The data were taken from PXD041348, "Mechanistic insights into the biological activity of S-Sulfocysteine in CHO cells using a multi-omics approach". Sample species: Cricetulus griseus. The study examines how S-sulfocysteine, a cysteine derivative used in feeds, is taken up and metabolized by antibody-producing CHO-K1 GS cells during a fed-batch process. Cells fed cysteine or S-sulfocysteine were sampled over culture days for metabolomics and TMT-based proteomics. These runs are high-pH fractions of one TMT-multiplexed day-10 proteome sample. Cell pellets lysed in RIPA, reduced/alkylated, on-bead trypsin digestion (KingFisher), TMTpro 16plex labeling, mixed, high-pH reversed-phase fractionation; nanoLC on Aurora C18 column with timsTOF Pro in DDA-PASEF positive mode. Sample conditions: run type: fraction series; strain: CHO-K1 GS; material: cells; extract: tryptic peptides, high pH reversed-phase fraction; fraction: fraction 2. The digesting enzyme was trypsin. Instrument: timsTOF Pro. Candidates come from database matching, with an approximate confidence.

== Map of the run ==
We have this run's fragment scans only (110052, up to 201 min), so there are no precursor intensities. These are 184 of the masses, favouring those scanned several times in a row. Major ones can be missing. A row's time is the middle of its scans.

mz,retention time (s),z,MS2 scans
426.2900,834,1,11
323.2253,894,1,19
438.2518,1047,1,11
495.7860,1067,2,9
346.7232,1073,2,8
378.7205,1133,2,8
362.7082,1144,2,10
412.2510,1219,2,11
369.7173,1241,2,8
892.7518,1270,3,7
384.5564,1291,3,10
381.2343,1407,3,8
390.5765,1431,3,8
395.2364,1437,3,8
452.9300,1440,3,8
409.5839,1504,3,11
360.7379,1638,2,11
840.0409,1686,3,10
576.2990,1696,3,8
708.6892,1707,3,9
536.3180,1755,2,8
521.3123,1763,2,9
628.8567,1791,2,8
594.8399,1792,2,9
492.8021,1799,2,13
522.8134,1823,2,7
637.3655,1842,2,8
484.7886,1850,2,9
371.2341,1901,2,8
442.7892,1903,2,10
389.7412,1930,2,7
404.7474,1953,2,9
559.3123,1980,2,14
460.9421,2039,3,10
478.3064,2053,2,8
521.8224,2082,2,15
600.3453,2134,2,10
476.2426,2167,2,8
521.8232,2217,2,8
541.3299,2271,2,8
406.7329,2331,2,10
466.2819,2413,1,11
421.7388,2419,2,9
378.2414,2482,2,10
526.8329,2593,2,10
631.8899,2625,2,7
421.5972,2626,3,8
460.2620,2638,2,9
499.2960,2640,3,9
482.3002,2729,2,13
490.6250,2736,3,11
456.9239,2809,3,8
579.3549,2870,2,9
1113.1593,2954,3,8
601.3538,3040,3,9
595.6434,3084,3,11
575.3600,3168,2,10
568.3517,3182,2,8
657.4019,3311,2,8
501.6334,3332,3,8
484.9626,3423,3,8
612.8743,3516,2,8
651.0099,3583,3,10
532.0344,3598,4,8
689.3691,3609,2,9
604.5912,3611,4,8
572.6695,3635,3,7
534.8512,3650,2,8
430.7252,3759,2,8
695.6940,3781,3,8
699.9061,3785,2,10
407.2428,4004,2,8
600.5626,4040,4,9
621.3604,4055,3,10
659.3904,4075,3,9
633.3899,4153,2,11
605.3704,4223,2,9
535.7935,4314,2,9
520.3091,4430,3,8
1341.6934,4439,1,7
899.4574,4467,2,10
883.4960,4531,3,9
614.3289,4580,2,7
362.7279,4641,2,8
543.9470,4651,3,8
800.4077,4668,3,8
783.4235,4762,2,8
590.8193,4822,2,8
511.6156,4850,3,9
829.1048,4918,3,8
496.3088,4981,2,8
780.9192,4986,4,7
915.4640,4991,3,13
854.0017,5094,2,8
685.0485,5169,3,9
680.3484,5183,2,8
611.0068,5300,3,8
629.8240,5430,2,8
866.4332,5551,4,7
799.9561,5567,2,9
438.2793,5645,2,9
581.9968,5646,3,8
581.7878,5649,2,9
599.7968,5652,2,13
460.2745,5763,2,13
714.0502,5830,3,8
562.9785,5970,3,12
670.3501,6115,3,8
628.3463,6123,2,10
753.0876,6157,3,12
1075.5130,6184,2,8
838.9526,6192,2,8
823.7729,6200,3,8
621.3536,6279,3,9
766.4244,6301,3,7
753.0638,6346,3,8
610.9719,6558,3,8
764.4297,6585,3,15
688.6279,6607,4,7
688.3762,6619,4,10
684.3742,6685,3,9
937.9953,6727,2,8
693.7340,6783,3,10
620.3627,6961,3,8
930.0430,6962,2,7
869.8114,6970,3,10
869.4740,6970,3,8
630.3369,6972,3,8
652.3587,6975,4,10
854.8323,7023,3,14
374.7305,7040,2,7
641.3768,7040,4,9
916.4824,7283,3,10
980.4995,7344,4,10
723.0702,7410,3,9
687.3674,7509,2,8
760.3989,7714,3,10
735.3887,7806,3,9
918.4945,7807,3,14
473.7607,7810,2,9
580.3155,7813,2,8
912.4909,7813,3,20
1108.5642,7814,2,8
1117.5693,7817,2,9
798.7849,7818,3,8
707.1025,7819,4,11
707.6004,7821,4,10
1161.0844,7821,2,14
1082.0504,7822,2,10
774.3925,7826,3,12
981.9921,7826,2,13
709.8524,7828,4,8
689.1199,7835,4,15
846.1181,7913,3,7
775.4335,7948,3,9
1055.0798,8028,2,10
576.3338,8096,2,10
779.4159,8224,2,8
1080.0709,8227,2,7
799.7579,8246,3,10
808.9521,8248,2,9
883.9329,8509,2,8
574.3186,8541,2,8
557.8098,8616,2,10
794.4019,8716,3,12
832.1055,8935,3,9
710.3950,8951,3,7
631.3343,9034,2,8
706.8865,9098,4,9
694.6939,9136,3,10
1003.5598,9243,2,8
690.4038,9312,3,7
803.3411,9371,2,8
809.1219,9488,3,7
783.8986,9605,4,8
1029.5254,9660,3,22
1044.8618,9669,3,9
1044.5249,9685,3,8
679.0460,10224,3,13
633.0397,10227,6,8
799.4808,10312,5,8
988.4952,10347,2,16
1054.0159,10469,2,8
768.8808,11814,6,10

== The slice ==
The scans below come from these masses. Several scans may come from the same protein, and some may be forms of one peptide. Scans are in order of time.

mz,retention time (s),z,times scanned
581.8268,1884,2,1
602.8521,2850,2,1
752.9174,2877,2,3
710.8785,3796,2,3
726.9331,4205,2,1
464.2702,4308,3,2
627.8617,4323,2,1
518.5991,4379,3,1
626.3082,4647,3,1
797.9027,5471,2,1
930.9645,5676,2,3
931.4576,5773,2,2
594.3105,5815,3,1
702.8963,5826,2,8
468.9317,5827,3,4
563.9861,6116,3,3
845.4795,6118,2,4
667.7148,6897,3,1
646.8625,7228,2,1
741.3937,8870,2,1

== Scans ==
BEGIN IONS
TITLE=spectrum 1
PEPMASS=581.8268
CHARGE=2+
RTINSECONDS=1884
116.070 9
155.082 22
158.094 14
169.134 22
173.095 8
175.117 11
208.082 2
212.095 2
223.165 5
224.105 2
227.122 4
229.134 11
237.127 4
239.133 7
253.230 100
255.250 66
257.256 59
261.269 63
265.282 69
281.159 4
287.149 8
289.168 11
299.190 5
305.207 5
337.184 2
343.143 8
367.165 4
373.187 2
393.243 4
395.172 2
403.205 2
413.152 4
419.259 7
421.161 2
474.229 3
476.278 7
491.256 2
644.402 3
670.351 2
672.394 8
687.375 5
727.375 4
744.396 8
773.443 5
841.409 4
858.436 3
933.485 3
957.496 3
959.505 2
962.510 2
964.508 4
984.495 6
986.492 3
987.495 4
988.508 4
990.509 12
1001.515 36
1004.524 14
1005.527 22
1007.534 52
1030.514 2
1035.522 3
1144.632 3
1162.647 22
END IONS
Leading candidate: [+304.2071]-NGPVTAGSR
Assignment confidence: likely
Other possibilities: n/a
Protein: Elongation factor 1-delta (A0A8C2QHY8), if the peptide is right
Peak identities:
158.09: y(1)-17
175.12: y(1)
237.13: y(5)-18^2
287.15: y(6)-17^2
373.19: y(4)-17
419.26: b(1)
474.23: y(5)-17
476.28: b(2)
491.26: y(5)
644.40: a(4)
670.35: y(7)-17
672.39: b(4)
687.38: y(7)
727.38: y(8)-17
744.40: y(8)
773.44: b(5)
1162.65: parent

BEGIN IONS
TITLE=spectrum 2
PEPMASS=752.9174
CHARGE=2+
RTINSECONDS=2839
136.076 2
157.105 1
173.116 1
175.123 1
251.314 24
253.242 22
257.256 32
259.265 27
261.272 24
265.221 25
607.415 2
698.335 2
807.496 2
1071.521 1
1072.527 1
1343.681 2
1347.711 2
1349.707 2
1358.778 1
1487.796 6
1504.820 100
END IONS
Leading candidate: [+304.2071]-YDDAERK[+304.2071]
Assignment confidence: very likely
Other possibilities: n/a
Protein: Elongation factor 1-delta (A0A8C2QHY8)
Peak identities:
136.08: imm. Y
607.42: y(2)
698.34: b(3)
807.50: y(4)
1504.82: parent

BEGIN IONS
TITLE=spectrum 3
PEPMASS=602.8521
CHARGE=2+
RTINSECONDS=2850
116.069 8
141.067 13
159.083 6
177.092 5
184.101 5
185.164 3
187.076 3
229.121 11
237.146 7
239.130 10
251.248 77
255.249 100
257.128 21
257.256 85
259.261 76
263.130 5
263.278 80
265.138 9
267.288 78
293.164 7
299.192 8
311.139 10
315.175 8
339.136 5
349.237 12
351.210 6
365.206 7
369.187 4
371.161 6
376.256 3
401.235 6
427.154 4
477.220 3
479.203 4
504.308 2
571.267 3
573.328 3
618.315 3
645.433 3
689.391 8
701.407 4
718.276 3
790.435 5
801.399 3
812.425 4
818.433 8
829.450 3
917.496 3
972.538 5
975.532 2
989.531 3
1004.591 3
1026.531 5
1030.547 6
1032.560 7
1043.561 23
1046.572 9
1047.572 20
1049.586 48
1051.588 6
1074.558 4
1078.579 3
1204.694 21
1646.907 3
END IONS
Leading candidate: [+304.2071]-AQQGEVLR
Assignment confidence: very likely
Other possibilities: n/a
Protein: Exportin-5 (Xpo5, G3HYU7)
Peak identities:
376.26: b(1)
504.31: b(2)
573.33: y(5)
689.39: b(4)
701.41: y(6)
790.44: a(5)
801.40: b(5)-17
812.43: y(7)-17
818.43: b(5)
829.45: y(7)
917.50: b(6)
1204.69: parent

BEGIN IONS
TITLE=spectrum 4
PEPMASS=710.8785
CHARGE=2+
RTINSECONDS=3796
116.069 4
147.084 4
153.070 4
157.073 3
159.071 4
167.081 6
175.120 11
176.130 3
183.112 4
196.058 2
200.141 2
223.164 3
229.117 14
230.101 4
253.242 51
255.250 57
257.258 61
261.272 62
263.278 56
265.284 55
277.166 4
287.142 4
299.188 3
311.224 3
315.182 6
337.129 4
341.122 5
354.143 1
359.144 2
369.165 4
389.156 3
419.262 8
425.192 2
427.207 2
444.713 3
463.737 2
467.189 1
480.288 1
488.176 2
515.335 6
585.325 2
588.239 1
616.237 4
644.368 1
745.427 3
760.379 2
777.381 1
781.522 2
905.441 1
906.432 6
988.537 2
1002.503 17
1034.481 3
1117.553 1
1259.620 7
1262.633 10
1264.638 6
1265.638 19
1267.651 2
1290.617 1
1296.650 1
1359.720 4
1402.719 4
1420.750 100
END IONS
Leading candidate: [+304.2071]-NPC[+57.0215]TEQVLR
Assignment confidence: very likely
Other possibilities: n/a
Protein: Exportin-5 (Xpo5, G3HYU7)
Peak identities:
175.12: y(1)
419.26: b(1)
444.71: y(7)-17^2
515.34: y(4)
644.37: y(5)
745.43: y(6)
777.38: b(4)
905.44: y(7)
906.43: b(5)
1002.50: y(8)
1034.48: b(6)
1420.75: parent

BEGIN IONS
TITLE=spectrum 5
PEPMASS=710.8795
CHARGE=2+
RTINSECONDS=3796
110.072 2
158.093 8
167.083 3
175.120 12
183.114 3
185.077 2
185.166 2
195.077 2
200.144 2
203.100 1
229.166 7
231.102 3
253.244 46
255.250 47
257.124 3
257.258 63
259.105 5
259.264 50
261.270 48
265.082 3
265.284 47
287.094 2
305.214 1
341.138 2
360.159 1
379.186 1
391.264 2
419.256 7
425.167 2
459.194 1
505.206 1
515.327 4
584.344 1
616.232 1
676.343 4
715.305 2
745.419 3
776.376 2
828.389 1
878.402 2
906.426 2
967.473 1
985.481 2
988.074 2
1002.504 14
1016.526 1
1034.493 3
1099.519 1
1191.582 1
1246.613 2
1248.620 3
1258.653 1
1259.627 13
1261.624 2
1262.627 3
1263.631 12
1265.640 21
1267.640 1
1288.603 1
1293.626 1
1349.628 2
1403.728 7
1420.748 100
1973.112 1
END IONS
The same precursor as scan 4 and at about the same time. Shared peaks include scan 4's b(1), b(5), b(6), y(1), y(4), y(6) and y(8).
Leading candidate: [+304.2071]-NPC[+57.0215]TEQVLR
Assignment confidence: very likely
Other possibilities: n/a
Protein: Exportin-5 (Xpo5, G3HYU7)
Peak identities:
158.09: y(1)-17
175.12: y(1)
305.21: intact tag
391.26: a(1)
419.26: b(1)
515.33: y(4)
676.34: b(3)
745.42: y(6)
906.43: b(5)
985.48: y(8)-17
1002.50: y(8)
1034.49: b(6)
1420.75: parent

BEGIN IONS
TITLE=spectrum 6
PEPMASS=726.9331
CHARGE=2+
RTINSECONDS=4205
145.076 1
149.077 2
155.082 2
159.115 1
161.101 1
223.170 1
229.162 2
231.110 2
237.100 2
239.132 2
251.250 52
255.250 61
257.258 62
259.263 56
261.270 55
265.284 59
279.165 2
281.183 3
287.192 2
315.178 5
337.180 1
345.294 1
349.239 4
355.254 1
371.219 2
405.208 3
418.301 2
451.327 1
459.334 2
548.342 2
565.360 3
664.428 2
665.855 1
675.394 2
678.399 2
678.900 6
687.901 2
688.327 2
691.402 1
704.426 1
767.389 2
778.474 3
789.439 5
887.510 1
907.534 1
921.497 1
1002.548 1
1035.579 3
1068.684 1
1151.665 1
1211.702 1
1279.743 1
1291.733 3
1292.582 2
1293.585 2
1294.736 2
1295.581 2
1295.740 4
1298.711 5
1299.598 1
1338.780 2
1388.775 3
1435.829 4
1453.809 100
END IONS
Leading candidate: [+304.2071]-LQENVNK[+304.2071]
Assignment confidence: very likely
Other possibilities: n/a
Protein: Exportin-5 (Xpo5, G3HYU7)
Peak identities:
418.30: b(1)
451.33: y(1)
548.34: y(2)-17
565.36: y(2)
664.43: y(3)
675.39: b(3)
778.47: y(4)
789.44: b(4)
907.53: y(5)
1002.55: b(6)
1035.58: y(6)

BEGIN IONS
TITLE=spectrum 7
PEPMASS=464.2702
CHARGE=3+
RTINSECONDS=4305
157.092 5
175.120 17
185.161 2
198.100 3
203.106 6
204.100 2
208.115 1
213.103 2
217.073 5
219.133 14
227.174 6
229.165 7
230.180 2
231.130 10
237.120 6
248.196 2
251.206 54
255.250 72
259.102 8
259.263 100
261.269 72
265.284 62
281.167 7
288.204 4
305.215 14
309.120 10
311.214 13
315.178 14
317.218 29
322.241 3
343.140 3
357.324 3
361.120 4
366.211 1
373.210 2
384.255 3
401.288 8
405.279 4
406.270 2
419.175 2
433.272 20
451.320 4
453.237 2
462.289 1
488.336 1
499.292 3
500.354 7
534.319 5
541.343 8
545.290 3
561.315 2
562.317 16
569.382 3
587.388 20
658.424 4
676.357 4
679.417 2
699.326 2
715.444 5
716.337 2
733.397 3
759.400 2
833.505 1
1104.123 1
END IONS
Leading candidate: [+304.2071]-QENGASVILR
Assignment confidence: near certain
Other possibilities: n/a
Protein: Elongation factor 1-delta (A0A8C2QHY8)
Peak identities:
175.12: y(1)
288.20: y(2)
305.22: intact tag
384.26: y(3)-17
401.29: y(3)
405.28: a(1)
433.27: b(1)
500.35: y(4)
534.32: a(2)
545.29: b(2)-17
562.32: b(2)
569.38: y(5)-18
587.39: y(5)
658.42: y(6)
676.36: b(3)
715.44: y(7)

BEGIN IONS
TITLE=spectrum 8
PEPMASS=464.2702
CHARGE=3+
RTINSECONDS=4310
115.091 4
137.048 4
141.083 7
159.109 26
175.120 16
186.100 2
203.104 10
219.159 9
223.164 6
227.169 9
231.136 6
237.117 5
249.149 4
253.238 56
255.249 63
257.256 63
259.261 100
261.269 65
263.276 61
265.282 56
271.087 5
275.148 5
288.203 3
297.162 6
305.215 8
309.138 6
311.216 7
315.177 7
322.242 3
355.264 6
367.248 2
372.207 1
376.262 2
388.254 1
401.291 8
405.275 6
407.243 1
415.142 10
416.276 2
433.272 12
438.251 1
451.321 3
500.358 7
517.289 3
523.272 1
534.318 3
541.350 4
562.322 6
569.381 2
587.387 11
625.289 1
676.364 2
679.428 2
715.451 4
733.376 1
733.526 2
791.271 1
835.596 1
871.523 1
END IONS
The same precursor as scan 7 and at about the same time. Recurring here: scan 7's b(2), b(3), y(1), y(2), y(3), y(4), y(5) and y(7).
Leading candidate: [+304.2071]-QENGASVILR
Assignment confidence: very likely
Other possibilities: n/a
Protein: Elongation factor 1-delta (A0A8C2QHY8)
Peak identities:
175.12: y(1)
288.20: y(2)
305.22: intact tag
401.29: y(3)
405.28: a(1)
433.27: b(1)
500.36: y(4)
534.32: a(2)
562.32: b(2)
569.38: y(5)-18
587.39: y(5)
676.36: b(3)
715.45: y(7)
733.38: b(4)

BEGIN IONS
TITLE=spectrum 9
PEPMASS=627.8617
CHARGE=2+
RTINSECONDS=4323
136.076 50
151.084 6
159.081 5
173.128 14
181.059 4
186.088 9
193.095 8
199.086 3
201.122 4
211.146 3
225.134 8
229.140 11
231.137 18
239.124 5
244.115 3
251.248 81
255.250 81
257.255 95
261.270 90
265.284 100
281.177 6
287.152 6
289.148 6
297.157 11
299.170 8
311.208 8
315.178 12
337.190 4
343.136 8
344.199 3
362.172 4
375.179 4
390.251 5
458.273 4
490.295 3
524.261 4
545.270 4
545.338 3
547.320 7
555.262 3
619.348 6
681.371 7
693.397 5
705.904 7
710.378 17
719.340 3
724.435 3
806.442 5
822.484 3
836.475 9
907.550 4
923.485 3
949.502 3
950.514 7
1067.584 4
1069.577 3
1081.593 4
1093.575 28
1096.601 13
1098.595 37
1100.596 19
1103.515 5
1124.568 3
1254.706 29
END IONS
Leading candidate: [+304.2071]-NAGYAVSLR
Assignment confidence: very likely
Other possibilities: n/a
Protein: Synaptojanin-2-binding protein (I79_004040, G3H1N0)
Peak identities:
136.08: imm. Y
229.14: y(4)-17^2
490.30: b(2)
545.34: y(5)
547.32: b(3)
619.35: parent-17^2
710.38: b(4)
836.48: y(8)
949.50: b(7)-18
1254.71: parent

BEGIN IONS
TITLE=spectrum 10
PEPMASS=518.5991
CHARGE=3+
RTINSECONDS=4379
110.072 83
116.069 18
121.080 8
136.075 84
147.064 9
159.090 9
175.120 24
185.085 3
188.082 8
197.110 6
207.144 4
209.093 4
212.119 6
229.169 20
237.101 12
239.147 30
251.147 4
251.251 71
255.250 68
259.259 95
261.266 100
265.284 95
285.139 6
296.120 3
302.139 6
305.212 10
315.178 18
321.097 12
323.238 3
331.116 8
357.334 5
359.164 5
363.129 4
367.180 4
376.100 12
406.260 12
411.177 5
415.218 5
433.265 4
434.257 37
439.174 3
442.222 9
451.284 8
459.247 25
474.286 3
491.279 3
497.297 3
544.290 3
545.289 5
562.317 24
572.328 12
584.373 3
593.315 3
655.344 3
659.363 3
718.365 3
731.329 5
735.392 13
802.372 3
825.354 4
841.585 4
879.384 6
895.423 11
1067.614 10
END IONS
Leading candidate: [+304.2071]-EQPC[+57.0215]YIFHR
Assignment confidence: near certain
Other possibilities: n/a
Protein: 39S ribosomal protein L37, mitochondrial (I79_001002, G3GTL7)
Peak identities:
110.07: imm. H
136.08: imm. Y
175.12: y(1)
305.21: intact tag
406.26: a(1)
434.26: b(1)
442.22: y(3)-17
459.25: y(3)
545.29: b(2)-17
562.32: b(2)
572.33: y(4)
659.36: b(3)
718.37: y(5)-17
735.39: y(5)
802.37: b(4)-17
895.42: y(6)

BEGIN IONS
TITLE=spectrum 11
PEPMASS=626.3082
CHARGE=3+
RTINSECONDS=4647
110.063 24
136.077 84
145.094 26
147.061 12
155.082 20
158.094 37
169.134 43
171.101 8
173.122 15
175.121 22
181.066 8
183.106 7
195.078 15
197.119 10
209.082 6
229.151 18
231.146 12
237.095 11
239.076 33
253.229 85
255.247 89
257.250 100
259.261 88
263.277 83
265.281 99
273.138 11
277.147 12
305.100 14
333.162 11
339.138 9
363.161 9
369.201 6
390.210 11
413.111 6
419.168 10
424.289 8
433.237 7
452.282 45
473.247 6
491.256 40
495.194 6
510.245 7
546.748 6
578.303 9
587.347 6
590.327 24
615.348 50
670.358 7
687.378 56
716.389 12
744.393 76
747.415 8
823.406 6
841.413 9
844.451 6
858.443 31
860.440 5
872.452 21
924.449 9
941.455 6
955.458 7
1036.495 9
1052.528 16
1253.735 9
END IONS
Leading candidate: [+304.2071]-FYEQM[+15.9949]NGPVTAGSR
Assignment confidence: near certain
Other possibilities: n/a
Protein: Elongation factor 1-delta (A0A8C2QHY8)
Peak identities:
136.08: imm. Y
158.09: y(1)-17
175.12: y(1)
390.21: y(4)
424.29: a(1)
452.28: b(1)
473.25: y(5)-18
491.26: y(5)
587.35: a(2)
590.33: y(6)
615.35: b(2)
670.36: y(7)-17
687.38: y(7)
716.39: a(3)
744.39: b(3)
841.41: y(9)-17
844.45: a(4)
858.44: y(9)
872.45: b(4)

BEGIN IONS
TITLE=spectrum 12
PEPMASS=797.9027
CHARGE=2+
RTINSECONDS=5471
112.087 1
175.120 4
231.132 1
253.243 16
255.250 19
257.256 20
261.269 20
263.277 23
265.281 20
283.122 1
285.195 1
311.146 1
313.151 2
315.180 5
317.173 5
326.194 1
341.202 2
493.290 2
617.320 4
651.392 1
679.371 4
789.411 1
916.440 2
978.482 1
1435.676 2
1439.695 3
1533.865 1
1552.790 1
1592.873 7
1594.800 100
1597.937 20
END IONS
Leading candidate: [+304.2071]-TSWPSDIEEAR
Assignment confidence: very likely
Other possibilities: n/a
Protein: Exportin-5 (Xpo5, G3HYU7)
Peak identities:
112.09: imm. R-17
175.12: y(1)
493.29: b(2)
617.32: y(5)
679.37: b(3)
916.44: y(8)
978.48: b(6)
1594.80: parent

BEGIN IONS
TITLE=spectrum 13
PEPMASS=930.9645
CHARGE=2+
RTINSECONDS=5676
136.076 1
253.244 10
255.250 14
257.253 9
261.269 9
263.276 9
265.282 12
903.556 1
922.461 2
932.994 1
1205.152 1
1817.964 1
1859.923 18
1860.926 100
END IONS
Leading candidate: [+304.2071]-FYEQMNGPVTAGSR
Assignment confidence: toss-up
Other possibilities: n/a
Protein: Elongation factor 1-delta (A0A8C2QHY8), if the peptide is right
Peak identities:
136.08: imm. Y
922.46: parent-17^2
1860.93: parent

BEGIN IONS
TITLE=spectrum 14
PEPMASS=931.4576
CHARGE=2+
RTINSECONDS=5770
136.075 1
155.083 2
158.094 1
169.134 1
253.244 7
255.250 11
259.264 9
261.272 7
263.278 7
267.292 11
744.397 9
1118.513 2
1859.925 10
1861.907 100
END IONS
Leading candidate: [+304.2071]-FYEQMN[+0.9840]GPVTAGSR
Assignment confidence: toss-up
Other possibilities: n/a
Protein: Elongation factor 1-delta (A0A8C2QHY8), if the peptide is right
Peak identities:
136.08: imm. Y
158.09: y(1)-17
744.40: b(3)
1118.51: b(6)
1861.91: parent

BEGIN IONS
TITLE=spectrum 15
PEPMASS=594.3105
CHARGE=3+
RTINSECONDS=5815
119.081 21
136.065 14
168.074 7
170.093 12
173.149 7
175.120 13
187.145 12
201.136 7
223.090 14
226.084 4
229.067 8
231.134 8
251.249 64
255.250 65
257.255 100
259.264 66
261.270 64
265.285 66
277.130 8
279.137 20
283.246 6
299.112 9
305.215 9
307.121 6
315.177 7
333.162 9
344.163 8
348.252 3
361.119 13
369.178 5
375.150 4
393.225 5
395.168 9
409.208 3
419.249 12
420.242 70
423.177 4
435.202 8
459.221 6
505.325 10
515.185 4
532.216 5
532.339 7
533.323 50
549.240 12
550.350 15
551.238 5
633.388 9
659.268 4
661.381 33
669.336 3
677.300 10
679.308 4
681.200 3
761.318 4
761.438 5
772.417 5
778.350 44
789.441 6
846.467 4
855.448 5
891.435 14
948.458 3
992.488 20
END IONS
Leading candidate: [+304.2071]-DIQQTLTQNMER
Assignment confidence: near certain
Other possibilities: n/a
Protein: Exportin-5 (Xpo5, G3HYU7)
Peak identities:
175.12: y(1)
305.22: intact tag
420.24: b(1)
435.20: y(3)
505.33: a(2)
532.22: y(4)-17
533.32: b(2)
549.24: y(4)
633.39: a(3)
661.38: b(3)
677.30: y(5)
761.32: y(6)-17
772.42: b(4)-17
778.35: y(6)
789.44: b(4)
891.44: y(7)
992.49: y(8)

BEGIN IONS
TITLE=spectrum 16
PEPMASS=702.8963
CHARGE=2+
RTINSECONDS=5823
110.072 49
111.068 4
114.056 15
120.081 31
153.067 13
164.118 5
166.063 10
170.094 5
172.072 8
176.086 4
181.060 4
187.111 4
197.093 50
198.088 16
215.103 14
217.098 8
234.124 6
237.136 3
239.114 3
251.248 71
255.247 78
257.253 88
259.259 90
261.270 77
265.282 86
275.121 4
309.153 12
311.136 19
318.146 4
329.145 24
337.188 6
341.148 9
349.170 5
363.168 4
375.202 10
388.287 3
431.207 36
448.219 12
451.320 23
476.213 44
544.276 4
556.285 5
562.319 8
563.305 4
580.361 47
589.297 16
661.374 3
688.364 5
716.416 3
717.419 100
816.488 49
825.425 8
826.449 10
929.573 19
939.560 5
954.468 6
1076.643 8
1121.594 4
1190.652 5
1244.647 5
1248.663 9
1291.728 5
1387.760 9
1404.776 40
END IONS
Leading candidate: [+42.0106]-ATNFLVHEK[+304.2071]
Assignment confidence: near certain
Other possibilities: n/a
Protein: Elongation factor 1-delta (A0A8C2QHY8)
Peak identities:
110.07: imm. H
114.06: b(1)
120.08: imm. F
197.09: b(2)-18
215.10: b(2)
237.14: internal VH
311.14: b(3)-18
329.15: b(3)
363.17: internal TNF
375.20: internal NFL
448.22: a(4)
451.32: y(1)
476.21: b(4)
580.36: y(2)
589.30: b(5)
688.36: b(6)
717.42: y(3)
816.49: y(4)
825.43: b(7)
929.57: y(5)
954.47: b(8)
1076.64: y(6)
1291.73: y(8)
1404.78: parent

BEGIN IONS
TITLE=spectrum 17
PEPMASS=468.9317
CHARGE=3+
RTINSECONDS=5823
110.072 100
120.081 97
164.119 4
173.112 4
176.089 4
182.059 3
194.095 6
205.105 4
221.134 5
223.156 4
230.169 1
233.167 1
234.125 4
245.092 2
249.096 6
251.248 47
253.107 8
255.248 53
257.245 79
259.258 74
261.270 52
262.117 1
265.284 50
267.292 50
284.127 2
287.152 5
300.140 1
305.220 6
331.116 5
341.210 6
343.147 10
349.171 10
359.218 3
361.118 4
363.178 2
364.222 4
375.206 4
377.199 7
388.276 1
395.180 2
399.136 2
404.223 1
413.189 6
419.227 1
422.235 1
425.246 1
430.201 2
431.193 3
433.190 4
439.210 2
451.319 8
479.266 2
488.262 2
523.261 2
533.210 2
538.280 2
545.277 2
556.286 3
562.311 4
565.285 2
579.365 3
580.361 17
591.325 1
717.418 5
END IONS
The same neutral mass as scan 16, in a different charge state and at about the same time. Shared peaks include that scan's y(1), y(2) and y(3).
Leading candidate: [+42.0106]-ATNFLVHEK[+304.2071]
Assignment confidence: likely
Other possibilities: n/a
Protein: Elongation factor 1-delta (A0A8C2QHY8), if the peptide is right
Peak identities:
110.07: imm. H
120.08: imm. F
359.22: y(3)^2
451.32: y(1)
580.36: y(2)
717.42: y(3)

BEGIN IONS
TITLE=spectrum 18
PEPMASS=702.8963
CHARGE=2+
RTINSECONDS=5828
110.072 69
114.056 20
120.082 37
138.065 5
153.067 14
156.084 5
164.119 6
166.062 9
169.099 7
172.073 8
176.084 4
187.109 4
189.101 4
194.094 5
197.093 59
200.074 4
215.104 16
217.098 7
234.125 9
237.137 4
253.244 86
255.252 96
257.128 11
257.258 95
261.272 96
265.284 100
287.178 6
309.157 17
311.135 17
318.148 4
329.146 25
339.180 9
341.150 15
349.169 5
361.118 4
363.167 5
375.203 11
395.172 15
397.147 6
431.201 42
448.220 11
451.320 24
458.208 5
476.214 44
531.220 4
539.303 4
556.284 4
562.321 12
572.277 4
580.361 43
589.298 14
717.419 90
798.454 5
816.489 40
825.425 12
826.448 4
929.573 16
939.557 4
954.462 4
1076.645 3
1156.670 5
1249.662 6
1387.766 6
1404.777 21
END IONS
The same precursor as scan 16 and at about the same time. Recurring here: scan 16's b(7), b(8), y(1), y(2), y(3), y(4), y(5) and y(6).
Leading candidate: [+42.0106]-ATNFLVHEK[+304.2071]
Assignment confidence: near certain
Other possibilities: n/a
Protein: Elongation factor 1-delta (A0A8C2QHY8)
Peak identities:
110.07: imm. H
114.06: b(1)
120.08: imm. F
187.11: a(2)
197.09: b(2)-18
215.10: b(2)
237.14: internal VH
311.14: b(3)-18
329.15: b(3)
363.17: internal TNF
375.20: internal NFL
448.22: a(4)
451.32: y(1)
458.21: b(4)-18
476.21: b(4)
572.28: b(5)-17
580.36: y(2)
589.30: b(5)
717.42: y(3)
816.49: y(4)
825.43: b(7)
929.57: y(5)
954.46: b(8)
1076.65: y(6)
1404.78: parent

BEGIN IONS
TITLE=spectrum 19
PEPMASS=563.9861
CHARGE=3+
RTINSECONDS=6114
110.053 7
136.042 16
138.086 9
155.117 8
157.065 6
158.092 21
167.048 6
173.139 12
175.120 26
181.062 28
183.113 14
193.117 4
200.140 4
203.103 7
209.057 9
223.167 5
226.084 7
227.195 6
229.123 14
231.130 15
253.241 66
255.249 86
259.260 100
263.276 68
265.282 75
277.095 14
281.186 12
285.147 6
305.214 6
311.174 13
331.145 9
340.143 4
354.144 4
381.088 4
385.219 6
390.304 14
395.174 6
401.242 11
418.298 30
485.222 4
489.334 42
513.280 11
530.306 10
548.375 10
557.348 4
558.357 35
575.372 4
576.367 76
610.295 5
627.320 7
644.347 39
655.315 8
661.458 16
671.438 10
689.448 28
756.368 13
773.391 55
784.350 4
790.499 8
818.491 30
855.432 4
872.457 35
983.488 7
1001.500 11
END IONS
Leading candidate: [+304.2071]-IASLEVENQNLR
Assignment confidence: near certain
Other possibilities: n/a
Protein: Elongation factor 1-delta (A0A8C2QHY8)
Peak identities:
158.09: y(1)-17
175.12: y(1)
193.12: y(3)-17^2
305.21: intact tag
385.22: y(3)-17
390.30: a(1)
418.30: b(1)
489.33: b(2)
513.28: y(4)-17
530.31: y(4)
548.38: a(3)
558.36: b(3)-18
576.37: b(3)
627.32: y(5)-17
644.35: y(5)
661.46: a(4)
671.44: b(4)-18
689.45: b(4)
756.37: y(6)-17
773.39: y(6)
790.50: a(5)
818.49: b(5)
855.43: y(7)-17
872.46: y(7)
983.49: y(8)-18
1001.50: y(8)

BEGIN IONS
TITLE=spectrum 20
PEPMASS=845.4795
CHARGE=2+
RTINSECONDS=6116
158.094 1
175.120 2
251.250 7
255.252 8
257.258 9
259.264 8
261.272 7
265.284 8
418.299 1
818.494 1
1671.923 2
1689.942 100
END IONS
The same neutral mass as scan 19, at another charge and at about the same time. Recurring here: scan 19's b(1), b(5) and y(1).
Leading candidate: [+304.2071]-IASLEVENQNLR
Assignment confidence: very likely
Other possibilities: n/a
Protein: Elongation factor 1-delta (A0A8C2QHY8)
Peak identities:
158.09: y(1)-17
175.12: y(1)
418.30: b(1)
818.49: b(5)
1689.94: parent

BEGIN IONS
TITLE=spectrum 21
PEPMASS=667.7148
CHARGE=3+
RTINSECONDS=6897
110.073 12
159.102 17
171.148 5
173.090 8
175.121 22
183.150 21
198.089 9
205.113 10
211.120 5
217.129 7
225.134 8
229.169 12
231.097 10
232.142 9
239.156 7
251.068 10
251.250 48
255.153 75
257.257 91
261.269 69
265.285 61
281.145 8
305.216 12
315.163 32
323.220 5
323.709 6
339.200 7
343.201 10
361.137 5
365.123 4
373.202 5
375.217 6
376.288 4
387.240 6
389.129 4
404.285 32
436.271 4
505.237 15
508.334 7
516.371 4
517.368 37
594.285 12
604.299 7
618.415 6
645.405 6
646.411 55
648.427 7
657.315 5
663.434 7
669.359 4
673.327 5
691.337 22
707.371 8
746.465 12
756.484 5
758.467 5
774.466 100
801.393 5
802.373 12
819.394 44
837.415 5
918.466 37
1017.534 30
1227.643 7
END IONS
Leading candidate: [+304.2071]-VLEQPIVVQSVGTDGR
Assignment confidence: near certain
Other possibilities: n/a
Protein: 39S ribosomal protein L37, mitochondrial (I79_001002, G3GTL7)
Peak identities:
175.12: y(1)
232.14: y(2)
305.22: intact tag
376.29: a(1)
404.29: b(1)
505.24: y(5)
517.37: b(2)
604.30: y(6)
618.42: a(3)
646.41: b(3)
669.36: y(13)-18^2
673.33: y(7)-18
691.34: y(7)
774.47: b(4)
801.39: y(8)-18
802.37: y(8)-17
819.39: y(8)
918.47: y(9)
1017.53: y(10)

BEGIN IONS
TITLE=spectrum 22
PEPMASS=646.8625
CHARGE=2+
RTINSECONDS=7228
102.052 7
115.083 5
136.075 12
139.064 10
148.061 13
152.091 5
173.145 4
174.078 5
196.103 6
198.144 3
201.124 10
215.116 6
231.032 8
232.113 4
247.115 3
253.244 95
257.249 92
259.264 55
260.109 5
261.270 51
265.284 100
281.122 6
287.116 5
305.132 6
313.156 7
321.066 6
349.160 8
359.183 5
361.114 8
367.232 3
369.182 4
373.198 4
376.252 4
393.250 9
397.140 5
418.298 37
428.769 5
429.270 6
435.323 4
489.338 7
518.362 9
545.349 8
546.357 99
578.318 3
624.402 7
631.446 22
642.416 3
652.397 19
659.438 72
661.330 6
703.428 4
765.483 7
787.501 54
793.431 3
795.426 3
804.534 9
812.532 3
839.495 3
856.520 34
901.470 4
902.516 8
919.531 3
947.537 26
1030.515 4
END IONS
Leading candidate: [+304.2071]-LQIQC[+57.0215]VVE
Assignment confidence: near certain
Other possibilities: n/a
Protein: Elongation factor 1-delta (A0A8C2QHY8)
Peak identities:
148.06: y(1)
418.30: b(1)
518.36: a(2)
546.36: b(2)
631.45: a(3)
642.42: b(3)-17
659.44: b(3)
787.50: b(4)
919.53: a(5)
947.54: b(5)

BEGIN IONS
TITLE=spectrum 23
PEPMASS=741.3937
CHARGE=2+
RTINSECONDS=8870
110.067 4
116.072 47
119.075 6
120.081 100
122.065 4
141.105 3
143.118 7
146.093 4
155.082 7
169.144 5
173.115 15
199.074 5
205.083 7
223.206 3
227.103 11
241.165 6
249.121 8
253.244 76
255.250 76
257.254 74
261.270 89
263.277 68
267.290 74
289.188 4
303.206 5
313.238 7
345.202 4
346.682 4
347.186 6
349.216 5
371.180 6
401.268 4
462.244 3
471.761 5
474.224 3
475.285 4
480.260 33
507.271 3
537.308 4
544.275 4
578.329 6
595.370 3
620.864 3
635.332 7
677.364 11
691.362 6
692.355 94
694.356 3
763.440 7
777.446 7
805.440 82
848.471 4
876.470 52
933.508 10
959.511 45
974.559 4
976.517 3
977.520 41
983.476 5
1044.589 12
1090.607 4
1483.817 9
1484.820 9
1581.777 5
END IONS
Leading candidate: [+304.2071]-SDAGGLATIFEP
Assignment confidence: near certain
Other possibilities: n/a
Protein: Exportin-5 (Xpo5, G3HYU7)
Peak identities:
116.07: y(1)
120.08: imm. F
227.10: y(2)-18
507.27: b(2)
635.33: b(4)
677.36: y(6)
692.36: b(5)
777.45: a(6)
805.44: b(6)
876.47: b(7)
959.51: b(8)-18
977.52: b(8)
1090.61: b(9)

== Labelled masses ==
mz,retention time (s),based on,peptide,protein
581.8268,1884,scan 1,[+304.2071]-NGPVTAGSR (uncertain),"Elongation factor 1-delta (A0A8C2QHY8), if the peptide is right"
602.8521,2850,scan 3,[+304.2071]-AQQGEVLR,Xpo5
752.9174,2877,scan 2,[+304.2071]-YDDAERK[+304.2071],Elongation factor 1-delta (A0A8C2QHY8)
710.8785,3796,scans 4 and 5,[+304.2071]-NPC[+57.0215]TEQVLR,Xpo5
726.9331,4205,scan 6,[+304.2071]-LQENVNK[+304.2071],Xpo5
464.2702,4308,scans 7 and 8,[+304.2071]-QENGASVILR,Elongation factor 1-delta (A0A8C2QHY8)
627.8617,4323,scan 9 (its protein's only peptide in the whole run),[+304.2071]-NAGYAVSLR,Synaptojanin-2-binding protein (G3H1N0) (rests on one peptide)
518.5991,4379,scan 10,[+304.2071]-EQPC[+57.0215]YIFHR,"39S ribosomal protein L37, mitochondrial (G3GTL7)"
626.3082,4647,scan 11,[+304.2071]-FYEQM[+15.9949]NGPVTAGSR,Elongation factor 1-delta (A0A8C2QHY8)
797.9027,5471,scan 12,[+304.2071]-TSWPSDIEEAR,Xpo5
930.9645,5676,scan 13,[+304.2071]-FYEQMNGPVTAGSR (uncertain),"Elongation factor 1-delta (A0A8C2QHY8), if the peptide is right"
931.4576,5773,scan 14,[+304.2071]-FYEQMN[+0.9840]GPVTAGSR (only a guess),"Elongation factor 1-delta (A0A8C2QHY8), if the peptide is right"
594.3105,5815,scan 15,[+304.2071]-DIQQTLTQNMER,Xpo5
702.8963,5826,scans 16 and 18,[+42.0106]-ATNFLVHEK[+304.2071],Elongation factor 1-delta (A0A8C2QHY8)
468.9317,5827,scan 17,[+42.0106]-ATNFLVHEK[+304.2071] (uncertain),"Elongation factor 1-delta (A0A8C2QHY8), if the peptide is right"
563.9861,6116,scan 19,[+304.2071]-IASLEVENQNLR,Elongation factor 1-delta (A0A8C2QHY8)
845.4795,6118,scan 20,[+304.2071]-IASLEVENQNLR,Elongation factor 1-delta (A0A8C2QHY8)
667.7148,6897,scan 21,[+304.2071]-VLEQPIVVQSVGTDGR,"39S ribosomal protein L37, mitochondrial (G3GTL7)"
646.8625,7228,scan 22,[+304.2071]-LQIQC[+57.0215]VVE,Elongation factor 1-delta (A0A8C2QHY8)
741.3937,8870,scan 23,[+304.2071]-SDAGGLATIFEP,Xpo5

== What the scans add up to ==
- Scans 2, 7, 8, 11, 16, 18, 19, 20 and 22: 6 peptides of Elongation factor 1-delta (A0A8C2QHY8). These scans cover residues 370-378, 386-416, 452-463 and 611-618 of its 649 residues. Scans 1, 13, 14 and 17 may belong here too.
- Scans 3, 4, 5, 6, 12, 15 and 23: 6 peptides of Exportin-5 (Xpo5, G3HYU7). These scans cover residues 177-188, 197-203, 441-448, 735-745, 763-771 and 1193-1204 of its 1204 residues.
- Scans 10 and 21: 2 peptides of 39S ribosomal protein L37, mitochondrial (I79_001002, G3GTL7). These scans cover residues 101-109 and 335-350 of its 441 residues.